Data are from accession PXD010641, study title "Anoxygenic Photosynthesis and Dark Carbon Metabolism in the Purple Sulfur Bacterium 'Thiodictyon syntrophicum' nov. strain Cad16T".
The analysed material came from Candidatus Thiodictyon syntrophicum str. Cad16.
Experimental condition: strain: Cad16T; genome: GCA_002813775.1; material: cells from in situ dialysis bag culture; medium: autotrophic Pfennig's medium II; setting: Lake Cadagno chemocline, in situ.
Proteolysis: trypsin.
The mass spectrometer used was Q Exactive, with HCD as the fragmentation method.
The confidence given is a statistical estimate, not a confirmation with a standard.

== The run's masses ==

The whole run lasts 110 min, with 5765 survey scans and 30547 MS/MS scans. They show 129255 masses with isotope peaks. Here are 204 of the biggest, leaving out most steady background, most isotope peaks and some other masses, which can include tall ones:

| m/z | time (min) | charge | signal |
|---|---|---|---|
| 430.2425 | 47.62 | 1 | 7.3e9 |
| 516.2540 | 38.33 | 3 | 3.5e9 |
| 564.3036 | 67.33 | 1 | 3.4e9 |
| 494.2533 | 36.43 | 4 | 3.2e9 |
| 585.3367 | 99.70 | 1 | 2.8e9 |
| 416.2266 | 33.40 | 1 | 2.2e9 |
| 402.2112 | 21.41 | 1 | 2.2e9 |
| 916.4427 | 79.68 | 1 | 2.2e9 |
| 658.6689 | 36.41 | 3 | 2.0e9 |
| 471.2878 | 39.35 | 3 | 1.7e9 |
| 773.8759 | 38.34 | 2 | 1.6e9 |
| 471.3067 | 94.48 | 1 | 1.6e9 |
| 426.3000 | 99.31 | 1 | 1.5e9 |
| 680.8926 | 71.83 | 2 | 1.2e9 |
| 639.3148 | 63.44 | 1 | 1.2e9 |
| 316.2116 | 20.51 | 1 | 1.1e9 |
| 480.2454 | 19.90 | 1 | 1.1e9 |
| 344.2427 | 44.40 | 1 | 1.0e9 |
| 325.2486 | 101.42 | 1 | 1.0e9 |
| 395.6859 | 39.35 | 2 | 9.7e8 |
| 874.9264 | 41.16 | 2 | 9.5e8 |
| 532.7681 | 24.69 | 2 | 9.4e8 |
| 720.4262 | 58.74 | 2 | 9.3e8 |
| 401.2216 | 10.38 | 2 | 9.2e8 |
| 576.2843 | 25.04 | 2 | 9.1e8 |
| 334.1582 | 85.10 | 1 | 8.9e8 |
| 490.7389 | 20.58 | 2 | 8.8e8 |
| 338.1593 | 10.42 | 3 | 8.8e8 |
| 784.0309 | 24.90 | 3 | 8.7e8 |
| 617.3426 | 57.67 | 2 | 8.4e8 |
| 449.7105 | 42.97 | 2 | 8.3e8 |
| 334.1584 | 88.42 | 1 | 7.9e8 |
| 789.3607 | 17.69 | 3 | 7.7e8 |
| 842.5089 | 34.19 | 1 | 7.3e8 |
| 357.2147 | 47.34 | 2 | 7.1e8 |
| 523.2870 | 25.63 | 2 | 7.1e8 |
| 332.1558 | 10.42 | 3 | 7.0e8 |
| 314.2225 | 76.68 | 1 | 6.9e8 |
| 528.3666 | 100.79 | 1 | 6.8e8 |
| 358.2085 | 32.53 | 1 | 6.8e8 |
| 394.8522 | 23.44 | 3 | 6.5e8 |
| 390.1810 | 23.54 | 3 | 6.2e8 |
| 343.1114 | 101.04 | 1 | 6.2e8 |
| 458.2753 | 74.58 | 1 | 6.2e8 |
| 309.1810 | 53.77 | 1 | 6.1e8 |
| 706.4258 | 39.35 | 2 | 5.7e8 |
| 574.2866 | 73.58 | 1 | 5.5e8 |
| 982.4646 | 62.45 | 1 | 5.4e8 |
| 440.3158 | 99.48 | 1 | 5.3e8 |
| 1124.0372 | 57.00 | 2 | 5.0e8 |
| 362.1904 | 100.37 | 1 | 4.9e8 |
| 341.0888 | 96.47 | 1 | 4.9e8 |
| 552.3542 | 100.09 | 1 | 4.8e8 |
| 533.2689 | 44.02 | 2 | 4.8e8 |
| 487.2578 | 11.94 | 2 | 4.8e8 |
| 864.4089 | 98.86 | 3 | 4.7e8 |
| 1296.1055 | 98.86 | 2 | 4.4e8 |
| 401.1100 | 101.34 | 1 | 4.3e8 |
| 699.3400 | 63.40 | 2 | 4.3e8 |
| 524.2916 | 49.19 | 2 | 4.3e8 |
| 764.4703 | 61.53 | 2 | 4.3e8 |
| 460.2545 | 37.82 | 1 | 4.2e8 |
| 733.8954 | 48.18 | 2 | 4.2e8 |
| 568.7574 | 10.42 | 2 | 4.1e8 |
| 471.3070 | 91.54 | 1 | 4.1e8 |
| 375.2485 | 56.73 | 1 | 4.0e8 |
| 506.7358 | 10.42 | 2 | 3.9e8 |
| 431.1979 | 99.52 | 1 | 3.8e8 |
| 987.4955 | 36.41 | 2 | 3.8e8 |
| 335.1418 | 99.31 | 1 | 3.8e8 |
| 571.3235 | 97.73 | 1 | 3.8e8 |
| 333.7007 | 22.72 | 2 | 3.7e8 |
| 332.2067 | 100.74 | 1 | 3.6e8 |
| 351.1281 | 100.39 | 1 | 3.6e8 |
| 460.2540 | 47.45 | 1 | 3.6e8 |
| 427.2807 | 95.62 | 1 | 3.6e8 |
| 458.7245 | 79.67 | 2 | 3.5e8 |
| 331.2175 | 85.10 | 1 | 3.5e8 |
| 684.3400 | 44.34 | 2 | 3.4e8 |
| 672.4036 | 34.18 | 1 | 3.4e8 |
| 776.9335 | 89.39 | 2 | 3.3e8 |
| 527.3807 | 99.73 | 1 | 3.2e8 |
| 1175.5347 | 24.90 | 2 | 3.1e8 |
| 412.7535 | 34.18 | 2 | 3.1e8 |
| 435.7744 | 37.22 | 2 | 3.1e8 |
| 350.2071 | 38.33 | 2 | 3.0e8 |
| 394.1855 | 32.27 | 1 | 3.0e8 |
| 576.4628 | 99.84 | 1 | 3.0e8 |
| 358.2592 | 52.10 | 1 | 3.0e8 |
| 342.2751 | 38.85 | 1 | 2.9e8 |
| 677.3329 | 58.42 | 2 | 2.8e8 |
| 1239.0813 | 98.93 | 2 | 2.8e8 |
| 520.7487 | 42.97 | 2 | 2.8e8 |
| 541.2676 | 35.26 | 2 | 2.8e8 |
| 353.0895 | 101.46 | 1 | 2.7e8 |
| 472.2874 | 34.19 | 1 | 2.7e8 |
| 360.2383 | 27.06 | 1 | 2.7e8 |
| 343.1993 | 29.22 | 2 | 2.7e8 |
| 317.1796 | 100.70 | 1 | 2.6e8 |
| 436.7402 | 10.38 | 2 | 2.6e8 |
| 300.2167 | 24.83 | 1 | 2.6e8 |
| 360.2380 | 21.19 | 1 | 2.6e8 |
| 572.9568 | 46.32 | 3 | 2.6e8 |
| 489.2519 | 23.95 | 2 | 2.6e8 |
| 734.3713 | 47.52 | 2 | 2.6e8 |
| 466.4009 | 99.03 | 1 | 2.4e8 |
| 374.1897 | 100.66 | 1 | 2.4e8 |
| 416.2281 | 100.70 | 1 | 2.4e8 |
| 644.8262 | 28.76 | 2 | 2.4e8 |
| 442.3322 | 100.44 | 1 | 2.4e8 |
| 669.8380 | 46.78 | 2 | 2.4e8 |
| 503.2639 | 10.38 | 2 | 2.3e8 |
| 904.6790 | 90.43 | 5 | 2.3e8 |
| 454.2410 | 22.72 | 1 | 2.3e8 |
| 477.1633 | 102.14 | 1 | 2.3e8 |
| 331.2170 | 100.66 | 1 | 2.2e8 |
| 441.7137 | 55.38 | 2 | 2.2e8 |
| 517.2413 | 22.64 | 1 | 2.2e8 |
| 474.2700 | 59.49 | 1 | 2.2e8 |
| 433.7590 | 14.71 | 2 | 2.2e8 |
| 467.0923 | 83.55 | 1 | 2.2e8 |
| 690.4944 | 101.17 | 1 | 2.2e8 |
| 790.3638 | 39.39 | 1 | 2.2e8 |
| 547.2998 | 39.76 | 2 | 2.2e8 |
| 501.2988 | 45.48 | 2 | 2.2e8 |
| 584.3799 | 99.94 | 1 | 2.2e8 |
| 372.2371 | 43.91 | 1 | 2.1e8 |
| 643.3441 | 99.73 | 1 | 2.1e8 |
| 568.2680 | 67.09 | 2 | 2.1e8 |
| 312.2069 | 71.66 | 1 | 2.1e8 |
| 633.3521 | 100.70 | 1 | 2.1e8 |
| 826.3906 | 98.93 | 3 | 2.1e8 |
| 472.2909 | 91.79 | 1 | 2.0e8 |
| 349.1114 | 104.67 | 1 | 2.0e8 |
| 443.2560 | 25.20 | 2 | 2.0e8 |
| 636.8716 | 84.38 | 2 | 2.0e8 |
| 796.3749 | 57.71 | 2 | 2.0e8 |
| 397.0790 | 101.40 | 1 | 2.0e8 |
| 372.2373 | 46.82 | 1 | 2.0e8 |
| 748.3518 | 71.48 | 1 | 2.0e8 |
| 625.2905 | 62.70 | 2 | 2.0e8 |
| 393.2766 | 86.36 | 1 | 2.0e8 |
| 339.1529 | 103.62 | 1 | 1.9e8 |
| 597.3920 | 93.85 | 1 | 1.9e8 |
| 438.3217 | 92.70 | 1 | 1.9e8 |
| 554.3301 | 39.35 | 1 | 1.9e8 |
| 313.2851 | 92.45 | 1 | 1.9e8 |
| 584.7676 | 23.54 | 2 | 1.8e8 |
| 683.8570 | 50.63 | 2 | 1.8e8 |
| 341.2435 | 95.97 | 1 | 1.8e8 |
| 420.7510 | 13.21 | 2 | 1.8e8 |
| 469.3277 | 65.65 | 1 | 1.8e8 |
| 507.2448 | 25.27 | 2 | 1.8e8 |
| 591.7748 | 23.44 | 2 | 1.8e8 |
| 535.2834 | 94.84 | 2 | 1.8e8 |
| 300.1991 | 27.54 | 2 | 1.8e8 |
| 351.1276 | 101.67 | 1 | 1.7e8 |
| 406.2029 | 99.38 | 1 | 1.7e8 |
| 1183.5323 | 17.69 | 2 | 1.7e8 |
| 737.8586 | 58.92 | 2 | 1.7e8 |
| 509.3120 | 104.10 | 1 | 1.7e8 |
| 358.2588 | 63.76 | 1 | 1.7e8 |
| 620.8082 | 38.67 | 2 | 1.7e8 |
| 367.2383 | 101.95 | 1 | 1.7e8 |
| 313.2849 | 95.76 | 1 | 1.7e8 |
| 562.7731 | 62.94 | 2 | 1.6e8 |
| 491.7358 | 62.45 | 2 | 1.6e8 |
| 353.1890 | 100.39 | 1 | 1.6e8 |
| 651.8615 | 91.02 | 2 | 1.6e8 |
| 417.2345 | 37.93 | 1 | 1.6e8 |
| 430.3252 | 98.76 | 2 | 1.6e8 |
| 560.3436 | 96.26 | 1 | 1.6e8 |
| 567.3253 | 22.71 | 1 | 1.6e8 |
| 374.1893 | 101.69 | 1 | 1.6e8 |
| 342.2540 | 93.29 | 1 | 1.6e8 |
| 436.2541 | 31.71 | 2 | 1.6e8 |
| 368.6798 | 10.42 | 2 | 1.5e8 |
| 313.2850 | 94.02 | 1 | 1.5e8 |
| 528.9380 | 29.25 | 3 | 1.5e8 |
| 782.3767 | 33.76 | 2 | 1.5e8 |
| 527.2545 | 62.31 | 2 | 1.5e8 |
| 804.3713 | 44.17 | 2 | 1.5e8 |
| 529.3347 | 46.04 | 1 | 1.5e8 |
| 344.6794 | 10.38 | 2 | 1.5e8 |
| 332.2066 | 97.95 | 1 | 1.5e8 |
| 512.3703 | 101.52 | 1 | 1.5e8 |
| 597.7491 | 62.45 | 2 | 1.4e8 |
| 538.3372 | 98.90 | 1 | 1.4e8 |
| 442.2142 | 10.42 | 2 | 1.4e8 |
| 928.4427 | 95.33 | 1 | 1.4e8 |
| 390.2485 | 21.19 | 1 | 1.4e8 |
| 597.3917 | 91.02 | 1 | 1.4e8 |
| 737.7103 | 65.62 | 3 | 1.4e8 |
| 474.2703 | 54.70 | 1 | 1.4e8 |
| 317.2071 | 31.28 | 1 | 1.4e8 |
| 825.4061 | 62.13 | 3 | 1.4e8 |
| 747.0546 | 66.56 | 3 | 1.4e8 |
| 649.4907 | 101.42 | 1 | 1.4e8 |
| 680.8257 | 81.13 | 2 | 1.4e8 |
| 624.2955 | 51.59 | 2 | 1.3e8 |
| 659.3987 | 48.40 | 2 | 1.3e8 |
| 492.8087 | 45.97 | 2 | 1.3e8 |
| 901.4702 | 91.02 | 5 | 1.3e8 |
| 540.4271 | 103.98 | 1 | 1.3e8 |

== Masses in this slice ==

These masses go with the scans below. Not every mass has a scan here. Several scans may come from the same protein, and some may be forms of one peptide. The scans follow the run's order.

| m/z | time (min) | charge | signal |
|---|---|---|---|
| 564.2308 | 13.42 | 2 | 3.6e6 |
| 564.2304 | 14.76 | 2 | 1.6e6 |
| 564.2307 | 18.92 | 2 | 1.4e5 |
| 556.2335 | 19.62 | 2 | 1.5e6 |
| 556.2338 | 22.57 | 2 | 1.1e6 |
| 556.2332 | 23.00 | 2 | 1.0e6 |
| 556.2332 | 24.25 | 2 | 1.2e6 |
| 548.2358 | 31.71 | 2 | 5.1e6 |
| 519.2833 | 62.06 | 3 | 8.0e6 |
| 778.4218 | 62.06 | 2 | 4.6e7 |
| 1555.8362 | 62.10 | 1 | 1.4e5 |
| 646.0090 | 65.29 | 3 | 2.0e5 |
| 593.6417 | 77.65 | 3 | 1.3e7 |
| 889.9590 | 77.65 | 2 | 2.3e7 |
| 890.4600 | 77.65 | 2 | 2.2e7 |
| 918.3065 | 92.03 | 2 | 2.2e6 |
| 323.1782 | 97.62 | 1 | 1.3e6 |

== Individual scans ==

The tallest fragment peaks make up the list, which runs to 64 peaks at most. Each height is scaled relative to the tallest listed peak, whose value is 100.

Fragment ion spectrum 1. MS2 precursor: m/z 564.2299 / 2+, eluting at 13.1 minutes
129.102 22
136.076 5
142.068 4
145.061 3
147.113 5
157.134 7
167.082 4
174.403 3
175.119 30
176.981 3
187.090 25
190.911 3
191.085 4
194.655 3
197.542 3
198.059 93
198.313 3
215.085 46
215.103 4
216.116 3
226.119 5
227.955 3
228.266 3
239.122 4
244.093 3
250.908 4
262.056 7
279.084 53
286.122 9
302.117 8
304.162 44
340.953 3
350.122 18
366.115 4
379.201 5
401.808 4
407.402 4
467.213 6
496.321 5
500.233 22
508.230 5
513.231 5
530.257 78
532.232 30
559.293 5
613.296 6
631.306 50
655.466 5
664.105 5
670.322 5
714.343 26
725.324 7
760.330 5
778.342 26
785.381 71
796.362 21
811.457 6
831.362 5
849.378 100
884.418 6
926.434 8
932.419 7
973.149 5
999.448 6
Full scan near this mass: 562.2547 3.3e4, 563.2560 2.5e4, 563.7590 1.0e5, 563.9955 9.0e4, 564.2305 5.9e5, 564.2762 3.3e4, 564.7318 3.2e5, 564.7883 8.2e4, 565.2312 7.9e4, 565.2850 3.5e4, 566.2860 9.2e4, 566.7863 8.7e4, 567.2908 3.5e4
Putative IDs:
1) MM(ox)AM(ox)TPEER, leaning
2) M(ox)MAM(ox)TPEER, doubtful
Source protein: LTXXQ motif family protein (THSYN_02315, A0A2K8U2U6, Candidatus Thiodictyon)
Fragment matches for the leading candidate:
mz,ion
175.119,y1
215.085,b2-CH4SO
279.084,b2
286.122,b3-CH4SO
304.162,y2
350.122,b3
366.115,int(M(ox)AM(ox))
513.231,y4-NH3
530.257,y4
532.232,precursor-CH4SO²⁺
613.296,y5-H2O
631.306,y5
714.343,y6-CH4SO
760.330,y6-H2O
778.342,y6
785.381,y7-CH4SO
831.362,y7-H2O
849.378,y7
932.419,y8-CH4SO

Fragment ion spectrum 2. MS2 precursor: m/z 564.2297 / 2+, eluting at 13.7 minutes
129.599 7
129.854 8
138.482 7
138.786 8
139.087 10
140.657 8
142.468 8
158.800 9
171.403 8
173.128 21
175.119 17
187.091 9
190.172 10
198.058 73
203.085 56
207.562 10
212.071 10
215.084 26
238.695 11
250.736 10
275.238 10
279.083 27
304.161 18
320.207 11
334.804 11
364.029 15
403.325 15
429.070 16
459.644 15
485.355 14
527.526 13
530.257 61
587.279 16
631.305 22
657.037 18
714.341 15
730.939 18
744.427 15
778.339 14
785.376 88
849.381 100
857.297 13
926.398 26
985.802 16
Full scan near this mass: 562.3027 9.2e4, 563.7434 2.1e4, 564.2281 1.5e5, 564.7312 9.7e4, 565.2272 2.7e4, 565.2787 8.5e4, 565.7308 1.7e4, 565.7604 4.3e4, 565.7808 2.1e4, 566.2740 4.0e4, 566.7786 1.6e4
Putative IDs:
1) M(ox)MAM(ox)TPEER, tentative
2) MM(ox)AM(ox)TPEER, tentative
Source protein: LTXXQ motif family protein (THSYN_02315, A0A2K8U2U6, Candidatus Thiodictyon)
Fragment matches for the leading candidate:
mz,ion
175.119,y1
215.084,b2-CH4SO
279.083,b2
304.161,y2
530.257,y4
631.305,y5
714.341,y6-CH4SO
778.339,y6
785.376,y7-CH4SO
849.381,y7

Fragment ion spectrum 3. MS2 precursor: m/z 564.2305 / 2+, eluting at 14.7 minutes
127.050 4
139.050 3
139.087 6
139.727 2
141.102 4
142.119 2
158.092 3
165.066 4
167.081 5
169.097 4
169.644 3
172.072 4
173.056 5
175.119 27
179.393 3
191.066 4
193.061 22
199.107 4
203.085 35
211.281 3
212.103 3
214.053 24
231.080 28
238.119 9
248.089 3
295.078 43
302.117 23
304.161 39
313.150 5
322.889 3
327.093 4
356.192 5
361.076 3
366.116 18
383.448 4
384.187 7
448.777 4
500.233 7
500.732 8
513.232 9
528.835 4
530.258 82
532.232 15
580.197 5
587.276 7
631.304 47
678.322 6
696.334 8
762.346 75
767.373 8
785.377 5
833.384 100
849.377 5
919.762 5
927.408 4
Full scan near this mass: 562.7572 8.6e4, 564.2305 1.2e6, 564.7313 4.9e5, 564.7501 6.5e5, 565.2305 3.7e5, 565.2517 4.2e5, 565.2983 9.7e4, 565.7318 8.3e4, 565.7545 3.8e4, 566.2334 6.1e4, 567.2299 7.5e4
Putative IDs:
1) M(ox)M(ox)AMTPEER, confident
Source protein: LTXXQ motif family protein (THSYN_02315, A0A2K8U2U6, Candidatus Thiodictyon)
Fragment matches:
mz,ion
158.092,y1-NH3
175.119,y1
199.107,int(TP)
203.085,int(AM)
231.080,b2-CH4SO
295.078,b2
302.117,b3-CH4SO
304.161,y2
366.116,b3
513.232,y4-NH3
530.258,y4
532.232,precursor-CH4SO²⁺
580.197,b5-H2O
631.304,y5
762.346,y6
833.384,y7

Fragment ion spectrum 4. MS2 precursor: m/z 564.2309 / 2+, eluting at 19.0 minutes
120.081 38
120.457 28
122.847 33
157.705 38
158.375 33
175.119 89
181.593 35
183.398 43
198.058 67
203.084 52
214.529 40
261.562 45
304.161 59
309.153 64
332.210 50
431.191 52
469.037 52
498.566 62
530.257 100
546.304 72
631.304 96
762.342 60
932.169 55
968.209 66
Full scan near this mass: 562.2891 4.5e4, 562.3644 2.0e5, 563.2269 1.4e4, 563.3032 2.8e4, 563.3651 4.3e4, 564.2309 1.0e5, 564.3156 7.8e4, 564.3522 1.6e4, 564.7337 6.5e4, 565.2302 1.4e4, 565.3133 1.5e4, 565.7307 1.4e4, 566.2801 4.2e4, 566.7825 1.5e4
The same precursor as scan 3, but 4 min later. The peaks in common include that scan's y1, y2, y4, y5 and y6.
Putative IDs:
1) M(ox)M(ox)AMTPEER, fairly confident
Source protein: LTXXQ motif family protein (THSYN_02315, A0A2K8U2U6, Candidatus Thiodictyon)
Fragment matches:
mz,ion
175.119,y1
304.161,y2
530.257,y4
631.304,y5
762.342,y6

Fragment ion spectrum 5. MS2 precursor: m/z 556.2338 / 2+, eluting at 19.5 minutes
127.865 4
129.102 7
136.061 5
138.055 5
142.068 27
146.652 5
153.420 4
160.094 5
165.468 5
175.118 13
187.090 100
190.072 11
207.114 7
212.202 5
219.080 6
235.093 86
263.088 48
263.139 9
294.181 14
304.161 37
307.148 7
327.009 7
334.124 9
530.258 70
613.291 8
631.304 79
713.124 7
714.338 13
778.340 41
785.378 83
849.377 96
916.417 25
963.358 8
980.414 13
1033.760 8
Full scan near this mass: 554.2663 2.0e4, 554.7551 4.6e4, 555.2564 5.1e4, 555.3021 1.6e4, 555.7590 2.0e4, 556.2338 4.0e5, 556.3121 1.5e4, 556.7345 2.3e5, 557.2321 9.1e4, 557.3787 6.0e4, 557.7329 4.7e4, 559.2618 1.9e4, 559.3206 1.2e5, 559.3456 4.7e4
Against scan 3, this peptide measures about 15.99 Da lighter. The peaks in common include that scan's y1, y2, y4 and y5.
Putative IDs:
1) MMAM(ox)TPEER, confident
Source protein: LTXXQ motif family protein (THSYN_02315, A0A2K8U2U6, Candidatus Thiodictyon)
Fragment matches:
mz,ion
175.118,y1
219.080,int(AM(ox))
235.093,a2
263.088,b2
304.161,y2
307.148,y5-H2O²⁺
334.124,b3
530.258,y4
613.291,y5-H2O
631.304,y5
714.338,y6-CH4SO
778.340,y6
785.378,y7-CH4SO
849.377,y7
916.417,y8-CH4SO
980.414,y8

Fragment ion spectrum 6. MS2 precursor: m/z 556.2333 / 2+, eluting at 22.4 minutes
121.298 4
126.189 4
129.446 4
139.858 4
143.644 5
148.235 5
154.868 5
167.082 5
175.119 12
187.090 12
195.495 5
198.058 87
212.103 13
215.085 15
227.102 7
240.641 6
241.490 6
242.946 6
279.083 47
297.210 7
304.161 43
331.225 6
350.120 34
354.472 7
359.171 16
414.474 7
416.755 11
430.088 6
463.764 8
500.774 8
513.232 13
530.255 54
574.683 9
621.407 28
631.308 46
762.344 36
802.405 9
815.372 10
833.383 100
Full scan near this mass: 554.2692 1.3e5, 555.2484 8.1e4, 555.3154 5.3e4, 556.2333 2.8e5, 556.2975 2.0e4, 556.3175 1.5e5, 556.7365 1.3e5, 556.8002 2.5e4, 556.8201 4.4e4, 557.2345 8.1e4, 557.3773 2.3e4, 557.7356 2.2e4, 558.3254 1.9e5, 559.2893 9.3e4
The same precursor as scan 5, but 3 min later. A modification may sit on another residue here, which would move the fragments between the two sites. Recurring here: scan 5's y1, y2, y4 and y5.
Putative IDs:
1) MM(ox)AMTPEER, tentative
2) M(ox)MAMTPEER, tentative
Source protein: LTXXQ motif family protein (THSYN_02315, A0A2K8U2U6, Candidatus Thiodictyon)
Fragment matches for the leading candidate:
mz,ion
175.119,y1
215.085,b2-CH4SO
227.102,int(PE)
279.083,b2
304.161,y2
350.120,b3
513.232,y4-NH3
530.255,y4
631.308,y5
762.344,y6
815.372,y7-H2O
833.383,y7

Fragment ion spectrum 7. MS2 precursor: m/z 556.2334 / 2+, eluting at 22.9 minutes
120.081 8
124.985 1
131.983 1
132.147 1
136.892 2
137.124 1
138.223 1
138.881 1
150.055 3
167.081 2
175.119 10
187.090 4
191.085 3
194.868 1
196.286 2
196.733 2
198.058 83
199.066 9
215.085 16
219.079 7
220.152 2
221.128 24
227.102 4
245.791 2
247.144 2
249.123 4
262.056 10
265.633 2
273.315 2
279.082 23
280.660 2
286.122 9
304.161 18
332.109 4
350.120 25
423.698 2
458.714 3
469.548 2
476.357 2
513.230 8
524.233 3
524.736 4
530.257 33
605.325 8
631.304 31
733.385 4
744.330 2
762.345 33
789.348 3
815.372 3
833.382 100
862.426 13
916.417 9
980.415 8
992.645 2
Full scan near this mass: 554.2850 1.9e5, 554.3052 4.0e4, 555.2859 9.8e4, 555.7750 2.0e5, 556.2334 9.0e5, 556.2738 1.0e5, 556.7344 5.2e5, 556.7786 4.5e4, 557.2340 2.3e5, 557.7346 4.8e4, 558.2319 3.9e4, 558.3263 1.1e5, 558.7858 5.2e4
Same precursor as scan 5, but 3 min later. A modification may sit on another residue here, which would move the fragments between the two sites. Recurring here: that scan's y1, y2, y4, y5 and y8.
Putative IDs:
1) MM(ox)AMTPEER, confident
Source protein: LTXXQ motif family protein (THSYN_02315, A0A2K8U2U6, Candidatus Thiodictyon)
Fragment matches:
mz,ion
175.119,y1
191.085,int(M(ox)A-CO)
215.085,b2-CH4SO
219.079,int(M(ox)A)
227.102,int(PE)
265.633,y4²⁺
279.082,b2
286.122,b3-CH4SO
304.161,y2
332.109,b3-H2O
350.120,b3
513.230,y4-NH3
524.233,precursor-CH4SO²⁺
524.736,precursor-CH4SO²⁺+i
530.257,y4
631.304,y5
744.330,y6-H2O
762.345,y6
815.372,y7-H2O
833.382,y7
916.417,y8-CH4SO
980.415,y8

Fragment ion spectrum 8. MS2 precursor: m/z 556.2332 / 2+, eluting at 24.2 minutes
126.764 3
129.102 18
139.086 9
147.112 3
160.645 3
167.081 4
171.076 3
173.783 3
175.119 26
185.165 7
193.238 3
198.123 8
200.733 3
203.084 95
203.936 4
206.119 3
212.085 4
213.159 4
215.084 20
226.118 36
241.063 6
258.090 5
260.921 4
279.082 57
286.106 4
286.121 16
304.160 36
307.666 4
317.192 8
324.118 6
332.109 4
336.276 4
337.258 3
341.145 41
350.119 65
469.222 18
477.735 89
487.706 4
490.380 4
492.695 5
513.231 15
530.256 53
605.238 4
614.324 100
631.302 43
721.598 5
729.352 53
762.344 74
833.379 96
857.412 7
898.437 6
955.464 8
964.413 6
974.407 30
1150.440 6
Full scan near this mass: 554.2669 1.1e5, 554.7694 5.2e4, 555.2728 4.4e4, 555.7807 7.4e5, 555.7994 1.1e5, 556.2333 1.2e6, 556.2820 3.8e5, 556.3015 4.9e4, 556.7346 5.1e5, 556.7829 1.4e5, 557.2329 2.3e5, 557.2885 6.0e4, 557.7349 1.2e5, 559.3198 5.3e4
Same precursor as scan 7. A modification may sit on another residue here, which would move the fragments between the two sites. Recurring here: scan 7's b2, b3, y1, y2, y4, y5, y6 and y7.
Putative IDs:
1) M(ox)MAMTPEER, fairly confident
2) MM(ox)AMTPEER, doubtful
Source protein: LTXXQ motif family protein (THSYN_02315, A0A2K8U2U6, Candidatus Thiodictyon)
Fragment matches for the leading candidate:
mz,ion
175.119,y1
203.084,int(MA)
215.084,b2-CH4SO
279.082,b2
286.121,b3-CH4SO
304.160,y2
332.109,b3-H2O
350.119,b3
513.231,y4-NH3
530.256,y4
631.302,y5
762.344,y6
833.379,y7
964.413,y8
Probable co-eluting peptide: GVPQDPAEAAR, 2+, precursor 555.78. Ions: y3 317.192, y6 614.324, y7 729.352, y8 857.412

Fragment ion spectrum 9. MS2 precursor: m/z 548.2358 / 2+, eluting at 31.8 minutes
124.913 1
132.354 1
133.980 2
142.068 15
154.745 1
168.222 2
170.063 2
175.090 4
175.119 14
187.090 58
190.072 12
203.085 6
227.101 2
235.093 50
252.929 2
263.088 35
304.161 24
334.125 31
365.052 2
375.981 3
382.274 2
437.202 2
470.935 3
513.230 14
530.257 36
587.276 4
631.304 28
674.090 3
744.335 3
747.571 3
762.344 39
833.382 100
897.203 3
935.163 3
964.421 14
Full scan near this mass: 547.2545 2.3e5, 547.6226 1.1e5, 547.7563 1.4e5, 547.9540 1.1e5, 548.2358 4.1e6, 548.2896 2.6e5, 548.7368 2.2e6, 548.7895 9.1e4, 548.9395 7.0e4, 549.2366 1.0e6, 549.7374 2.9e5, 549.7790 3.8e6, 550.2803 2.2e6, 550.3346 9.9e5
Against scan 8, this peptide measures about 15.99 Da lighter. The peaks in common include scan 8's y1, y2, y4, y5, y6, y7 and y8. Shifted by that mass: that scan's b2 to 263.088, b3 to 334.125.
Putative IDs:
1) MMAMTPEER, confident
Source protein: LTXXQ motif family protein (THSYN_02315, A0A2K8U2U6, Candidatus Thiodictyon)
Fragment matches:
mz,ion
175.090,int(MA-CO)
175.119,y1
203.085,int(MA)
227.101,int(PE)
235.093,a2
263.088,b2
304.161,y2
334.125,b3
513.230,y4-NH3
530.257,y4
631.304,y5
744.335,y6-H2O
762.344,y6
833.382,y7
964.421,y8

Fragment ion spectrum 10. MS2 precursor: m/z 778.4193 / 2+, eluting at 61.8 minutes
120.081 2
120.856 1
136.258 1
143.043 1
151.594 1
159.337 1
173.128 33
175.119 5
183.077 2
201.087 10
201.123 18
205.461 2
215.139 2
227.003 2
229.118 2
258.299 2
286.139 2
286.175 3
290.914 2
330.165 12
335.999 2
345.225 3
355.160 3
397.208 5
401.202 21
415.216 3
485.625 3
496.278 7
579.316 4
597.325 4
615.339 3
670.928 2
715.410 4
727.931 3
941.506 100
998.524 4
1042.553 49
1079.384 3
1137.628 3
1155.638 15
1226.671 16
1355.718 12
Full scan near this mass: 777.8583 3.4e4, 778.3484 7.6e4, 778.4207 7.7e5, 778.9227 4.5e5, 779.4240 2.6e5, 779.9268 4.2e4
Putative IDs:
1) TVEALTPEQLEAVR, confident
Source protein: LTXXQ motif family protein (THSYN_02315, A0A2K8U2U6, Candidatus Thiodictyon)
Fragment matches:
mz,ion
173.128,a2
175.119,y1
183.077,int(EA-H2O)
201.087,int(EA)
201.123,b2
215.139,int(LT)
229.118,int(VE)
286.175,int(ALT)
330.165,b3
345.225,y3
355.160,int(PEQ)
401.202,b4
415.216,int(EALT)
496.278,b5-H2O
597.325,b6-H2O
615.339,b6
715.410,y6
941.506,y8
1042.553,y9
1137.628,y10-H2O
1155.638,y10
1226.671,y11
1355.718,y12

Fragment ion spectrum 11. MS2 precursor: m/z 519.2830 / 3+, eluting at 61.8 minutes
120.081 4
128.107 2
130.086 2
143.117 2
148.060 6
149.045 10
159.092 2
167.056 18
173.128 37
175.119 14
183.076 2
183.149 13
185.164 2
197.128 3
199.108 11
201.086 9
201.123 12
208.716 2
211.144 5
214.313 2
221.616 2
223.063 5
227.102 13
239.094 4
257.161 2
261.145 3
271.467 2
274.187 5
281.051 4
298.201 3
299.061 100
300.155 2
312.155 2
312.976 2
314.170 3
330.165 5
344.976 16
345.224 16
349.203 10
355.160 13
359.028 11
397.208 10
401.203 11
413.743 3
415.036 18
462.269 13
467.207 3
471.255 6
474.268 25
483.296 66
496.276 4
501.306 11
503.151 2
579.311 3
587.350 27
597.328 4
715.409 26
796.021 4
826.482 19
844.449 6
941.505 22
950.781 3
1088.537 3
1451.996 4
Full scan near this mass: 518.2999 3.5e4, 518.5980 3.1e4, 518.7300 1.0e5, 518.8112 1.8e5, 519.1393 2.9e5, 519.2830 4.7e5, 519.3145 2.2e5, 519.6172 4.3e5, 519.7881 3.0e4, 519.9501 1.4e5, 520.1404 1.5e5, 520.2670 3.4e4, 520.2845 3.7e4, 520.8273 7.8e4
The same neutral mass as scan 10, at another charge and at about the same time. Shared peaks include scan 10's b2, b3, b4, y1, y3, y6 and y8.
Putative IDs:
1) TVEALTPEQLEAVR, confident
Source protein: LTXXQ motif family protein (THSYN_02315, A0A2K8U2U6, Candidatus Thiodictyon)
Fragment matches:
mz,ion
173.128,a2
175.119,y1
201.123,b2
257.161,y2-NH3
274.187,y2
300.155,int(VEA)
312.155,b3-H2O
314.170,int(EAL)
330.165,b3
345.224,y3
349.203,y6-H2O²⁺
355.160,int(PEQ)
401.203,b4
471.255,y8²⁺
474.268,y4
496.276,b5-H2O
587.350,y5
597.328,b6-H2O
715.409,y6
844.449,y7
941.505,y8

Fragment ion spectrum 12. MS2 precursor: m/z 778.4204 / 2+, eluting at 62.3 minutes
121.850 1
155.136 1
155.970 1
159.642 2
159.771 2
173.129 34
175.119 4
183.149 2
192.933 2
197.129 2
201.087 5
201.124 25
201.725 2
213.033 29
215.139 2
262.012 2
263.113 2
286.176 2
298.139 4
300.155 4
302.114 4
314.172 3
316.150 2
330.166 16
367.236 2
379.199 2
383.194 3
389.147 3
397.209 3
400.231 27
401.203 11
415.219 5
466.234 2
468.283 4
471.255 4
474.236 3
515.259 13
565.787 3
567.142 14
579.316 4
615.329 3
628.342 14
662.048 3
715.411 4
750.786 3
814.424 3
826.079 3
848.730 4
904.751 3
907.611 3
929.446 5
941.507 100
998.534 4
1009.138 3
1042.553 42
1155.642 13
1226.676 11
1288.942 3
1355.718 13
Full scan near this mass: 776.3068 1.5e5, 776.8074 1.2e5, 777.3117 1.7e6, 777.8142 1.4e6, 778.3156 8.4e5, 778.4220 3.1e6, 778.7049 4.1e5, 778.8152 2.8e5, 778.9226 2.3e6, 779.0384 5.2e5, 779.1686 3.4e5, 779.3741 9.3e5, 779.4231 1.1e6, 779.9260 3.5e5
The same neutral mass as scan 11, in a different charge state and at about the same time. Shared peaks include scan 11's b2, b3, b4, y1, y6, y8 and y8²⁺.
Putative IDs:
1) TVEALTPEQLEAVR, confident
Source protein: LTXXQ motif family protein (THSYN_02315, A0A2K8U2U6, Candidatus Thiodictyon)
Fragment matches:
mz,ion
173.129,a2
175.119,y1
197.129,int(LT-H2O)
201.087,int(EA)
201.124,b2
215.139,int(LT)
286.176,int(ALT)
300.155,int(VEA)
314.172,int(EAL)
330.166,b3
383.194,b4-H2O
401.203,b4
415.219,int(EALT)
471.255,y8²⁺
715.411,y6
941.507,y8
1042.553,y9
1155.642,y10
1226.676,y11
1355.718,y12

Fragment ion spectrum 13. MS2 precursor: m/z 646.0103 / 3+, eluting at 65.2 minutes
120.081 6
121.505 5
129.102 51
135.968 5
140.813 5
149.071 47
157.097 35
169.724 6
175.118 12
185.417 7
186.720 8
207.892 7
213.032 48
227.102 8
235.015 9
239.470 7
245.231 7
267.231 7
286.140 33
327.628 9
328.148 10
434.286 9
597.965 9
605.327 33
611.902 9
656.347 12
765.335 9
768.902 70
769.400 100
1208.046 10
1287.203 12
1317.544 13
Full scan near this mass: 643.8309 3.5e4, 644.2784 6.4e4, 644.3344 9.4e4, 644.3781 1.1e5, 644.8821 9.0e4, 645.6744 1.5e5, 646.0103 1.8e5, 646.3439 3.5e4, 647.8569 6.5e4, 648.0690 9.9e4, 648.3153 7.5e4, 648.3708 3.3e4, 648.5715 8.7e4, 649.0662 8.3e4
Putative IDs:
1) GVELPETPPWVAAEQRR selected as M+1, fairly confident
Source protein: LTXXQ motif family protein (THSYN_02315, A0A2K8U2U6, Candidatus Thiodictyon)
Fragment matches:
mz,ion
129.102,a2
157.097,b2
175.118,y1
286.140,b3
328.148,int(PET)
605.327,y10²⁺
768.902,y13²⁺
769.400,y13²⁺+i

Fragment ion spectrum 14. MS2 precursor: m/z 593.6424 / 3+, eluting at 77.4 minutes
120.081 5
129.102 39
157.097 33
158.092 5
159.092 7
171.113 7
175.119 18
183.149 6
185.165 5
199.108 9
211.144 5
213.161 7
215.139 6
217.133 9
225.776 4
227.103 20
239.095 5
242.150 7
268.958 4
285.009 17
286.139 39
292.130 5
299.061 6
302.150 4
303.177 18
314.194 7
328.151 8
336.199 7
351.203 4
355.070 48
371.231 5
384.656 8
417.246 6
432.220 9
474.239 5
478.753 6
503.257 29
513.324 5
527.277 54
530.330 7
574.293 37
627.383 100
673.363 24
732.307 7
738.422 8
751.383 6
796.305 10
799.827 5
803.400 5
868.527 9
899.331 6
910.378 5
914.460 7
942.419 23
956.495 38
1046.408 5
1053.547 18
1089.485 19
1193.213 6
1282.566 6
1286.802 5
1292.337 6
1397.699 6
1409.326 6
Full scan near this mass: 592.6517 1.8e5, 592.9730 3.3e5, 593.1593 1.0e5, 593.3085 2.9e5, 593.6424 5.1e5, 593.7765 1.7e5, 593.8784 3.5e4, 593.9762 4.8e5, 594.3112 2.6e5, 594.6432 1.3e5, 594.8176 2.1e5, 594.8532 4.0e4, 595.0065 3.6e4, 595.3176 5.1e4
Putative IDs:
1) GVELPETPPWVAAEQR, confident
Source protein: LTXXQ motif family protein (THSYN_02315, A0A2K8U2U6, Candidatus Thiodictyon)
Fragment matches:
mz,ion
129.102,a2
157.097,b2
158.092,y1-NH3
159.092,Imm-W
171.113,int(VA)
175.119,y1
183.149,int(LP-CO)
199.108,int(TP)
211.144,int(LP)
227.103,int(PE)
242.150,int(VAA)
286.139,b3
303.177,y2
328.151,int(PET)
432.220,y3
478.753,y8²⁺
503.257,y4
527.277,y9²⁺
574.293,y5
673.363,y6
803.400,y14-NH3²⁺
956.495,y8
1053.547,y9

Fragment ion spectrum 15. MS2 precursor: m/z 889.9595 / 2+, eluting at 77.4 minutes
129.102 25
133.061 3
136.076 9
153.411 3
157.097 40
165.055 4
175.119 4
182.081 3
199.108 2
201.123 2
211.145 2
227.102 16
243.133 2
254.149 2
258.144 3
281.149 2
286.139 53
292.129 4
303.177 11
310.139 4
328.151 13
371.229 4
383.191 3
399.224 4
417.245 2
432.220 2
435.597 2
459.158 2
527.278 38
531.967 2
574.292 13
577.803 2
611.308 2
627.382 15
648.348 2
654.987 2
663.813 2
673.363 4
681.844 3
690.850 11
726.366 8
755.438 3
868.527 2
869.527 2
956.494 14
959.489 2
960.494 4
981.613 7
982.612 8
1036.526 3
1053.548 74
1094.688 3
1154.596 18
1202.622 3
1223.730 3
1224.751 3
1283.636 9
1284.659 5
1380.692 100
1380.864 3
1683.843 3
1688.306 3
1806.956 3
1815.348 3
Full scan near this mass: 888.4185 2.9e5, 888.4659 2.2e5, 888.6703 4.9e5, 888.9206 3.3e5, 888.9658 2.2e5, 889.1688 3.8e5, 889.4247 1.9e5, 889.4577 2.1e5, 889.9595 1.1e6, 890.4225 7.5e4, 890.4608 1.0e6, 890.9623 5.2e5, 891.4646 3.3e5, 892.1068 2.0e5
The same neutral mass as scan 14, in a different charge state and at about the same time. The peaks in common include that scan's y1, y2, y3, y5, y6, y8, y9 and y9²⁺.
Putative IDs:
1) GVELPETPPWVAAEQR, confident
Source protein: LTXXQ motif family protein (THSYN_02315, A0A2K8U2U6, Candidatus Thiodictyon)
Fragment matches:
mz,ion
129.102,a2
157.097,b2
175.119,y1
199.108,int(TP)
211.145,int(LP)
227.102,int(PE)
243.133,int(EL)
258.144,a3
286.139,b3
303.177,y2
310.139,int(PET-H2O)
328.151,int(PET)
371.229,a4
399.224,b4
432.220,y3
527.278,y9²⁺
574.292,y5
577.803,y10²⁺
673.363,y6
681.844,y12-H2O²⁺
690.850,y12²⁺
726.366,b7
956.494,y8
1036.526,y9-NH3
1053.548,y9
1154.596,y10
1283.636,y11
1380.692,y12

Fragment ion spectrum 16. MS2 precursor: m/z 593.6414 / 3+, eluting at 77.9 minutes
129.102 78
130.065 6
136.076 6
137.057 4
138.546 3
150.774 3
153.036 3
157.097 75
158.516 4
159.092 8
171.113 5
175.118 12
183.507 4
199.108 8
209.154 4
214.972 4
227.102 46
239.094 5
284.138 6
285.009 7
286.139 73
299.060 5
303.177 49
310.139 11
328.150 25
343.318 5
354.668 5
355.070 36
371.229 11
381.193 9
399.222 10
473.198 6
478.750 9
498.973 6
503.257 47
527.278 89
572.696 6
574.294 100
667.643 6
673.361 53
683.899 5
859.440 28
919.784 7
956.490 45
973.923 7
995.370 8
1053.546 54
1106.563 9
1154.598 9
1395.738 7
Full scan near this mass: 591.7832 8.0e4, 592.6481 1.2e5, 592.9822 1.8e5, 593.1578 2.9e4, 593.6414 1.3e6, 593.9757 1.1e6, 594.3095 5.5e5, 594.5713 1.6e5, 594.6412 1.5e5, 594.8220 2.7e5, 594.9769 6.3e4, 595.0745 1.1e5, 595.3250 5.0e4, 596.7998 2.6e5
The same neutral mass as scan 15, in a different charge state and at about the same time. Recurring here: that scan's y1, y2, y5, y6, y8, y9, y9²⁺ and y10.
Putative IDs:
1) GVELPETPPWVAAEQR, confident
Source protein: LTXXQ motif family protein (THSYN_02315, A0A2K8U2U6, Candidatus Thiodictyon)
Fragment matches:
mz,ion
129.102,a2
157.097,b2
159.092,Imm-W
171.113,int(VA)
175.118,y1
199.108,int(TP)
227.102,int(PE)
284.138,int(PW)
286.139,b3
303.177,y2
310.139,int(PET-H2O)
328.150,int(PET)
371.229,a4
381.193,int(PPW)
399.222,b4
478.750,y8²⁺
503.257,y4
527.278,y9²⁺
574.294,y5
673.361,y6
859.440,y7
956.490,y8
1053.546,y9
1154.598,y10

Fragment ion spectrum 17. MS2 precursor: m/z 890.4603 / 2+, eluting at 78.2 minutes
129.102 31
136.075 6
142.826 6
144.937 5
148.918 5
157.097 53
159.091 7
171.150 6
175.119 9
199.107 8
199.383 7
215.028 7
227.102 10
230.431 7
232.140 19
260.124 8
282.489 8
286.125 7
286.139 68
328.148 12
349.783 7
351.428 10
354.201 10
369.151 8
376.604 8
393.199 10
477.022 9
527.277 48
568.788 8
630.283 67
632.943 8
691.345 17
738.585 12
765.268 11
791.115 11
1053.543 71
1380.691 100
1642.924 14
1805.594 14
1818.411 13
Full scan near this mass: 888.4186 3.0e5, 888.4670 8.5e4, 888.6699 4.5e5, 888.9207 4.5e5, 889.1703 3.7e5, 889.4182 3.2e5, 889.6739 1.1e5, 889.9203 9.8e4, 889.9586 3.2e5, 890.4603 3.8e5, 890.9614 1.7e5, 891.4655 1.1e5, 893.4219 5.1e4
Putative IDs:
1) GVELPETPPWVAAEQR selected as M+1, leaning
Source protein: LTXXQ motif family protein (THSYN_02315, A0A2K8U2U6, Candidatus Thiodictyon), if the peptide is right
Fragment matches:
mz,ion
129.102,a2
157.097,b2
159.091,Imm-W
175.119,y1
199.107,int(TP)
227.102,int(PE)
286.139,b3
328.148,int(PET)
527.277,y9²⁺
1053.543,y9
1380.691,y12

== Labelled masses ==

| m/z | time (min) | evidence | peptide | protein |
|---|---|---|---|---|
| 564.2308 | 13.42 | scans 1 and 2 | MM(ox)AM(ox)TPEER (site uncertain) | LTXXQ motif family protein (A0A2K8U2U6) |
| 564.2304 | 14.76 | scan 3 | M(ox)M(ox)AMTPEER | LTXXQ motif family protein (A0A2K8U2U6) |
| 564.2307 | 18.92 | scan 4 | M(ox)M(ox)AMTPEER | LTXXQ motif family protein (A0A2K8U2U6) |
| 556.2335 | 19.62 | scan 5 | MMAM(ox)TPEER | LTXXQ motif family protein (A0A2K8U2U6) |
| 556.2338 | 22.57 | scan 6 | MM(ox)AMTPEER (site uncertain) | LTXXQ motif family protein (A0A2K8U2U6) |
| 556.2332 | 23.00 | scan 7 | MM(ox)AMTPEER | LTXXQ motif family protein (A0A2K8U2U6) |
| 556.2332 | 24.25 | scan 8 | M(ox)MAMTPEER (site uncertain) | LTXXQ motif family protein (A0A2K8U2U6) |
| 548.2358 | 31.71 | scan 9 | MMAMTPEER | LTXXQ motif family protein (A0A2K8U2U6) |
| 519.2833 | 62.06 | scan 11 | TVEALTPEQLEAVR | LTXXQ motif family protein (A0A2K8U2U6) |
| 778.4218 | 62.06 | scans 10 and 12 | TVEALTPEQLEAVR | LTXXQ motif family protein (A0A2K8U2U6) |
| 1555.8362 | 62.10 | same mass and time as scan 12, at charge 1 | TVEALTPEQLEAVR | LTXXQ motif family protein (A0A2K8U2U6) |
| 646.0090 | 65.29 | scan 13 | GVELPETPPWVAAEQRR selected as M+1 | LTXXQ motif family protein (A0A2K8U2U6) |
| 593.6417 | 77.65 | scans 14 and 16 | GVELPETPPWVAAEQR | LTXXQ motif family protein (A0A2K8U2U6) |
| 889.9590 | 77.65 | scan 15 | GVELPETPPWVAAEQR | LTXXQ motif family protein (A0A2K8U2U6) |
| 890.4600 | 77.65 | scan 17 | GVELPETPPWVAAEQR selected as M+1 (uncertain) | LTXXQ motif family protein (A0A2K8U2U6), if the peptide is right |
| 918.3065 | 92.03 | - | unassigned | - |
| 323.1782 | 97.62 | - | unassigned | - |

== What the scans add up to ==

- Scans 1, 2, 3, 4, 5, 6, 7, 8, 9, 10, 11, 12, 13, 14, 15 and 16: 4 peptides of LTXXQ motif family protein (THSYN_02315, A0A2K8U2U6, Candidatus Thiodictyon). These scans cover residues 71-79, 98-114 and 127-140 of its 216 residues. Scan 17 may belong here too.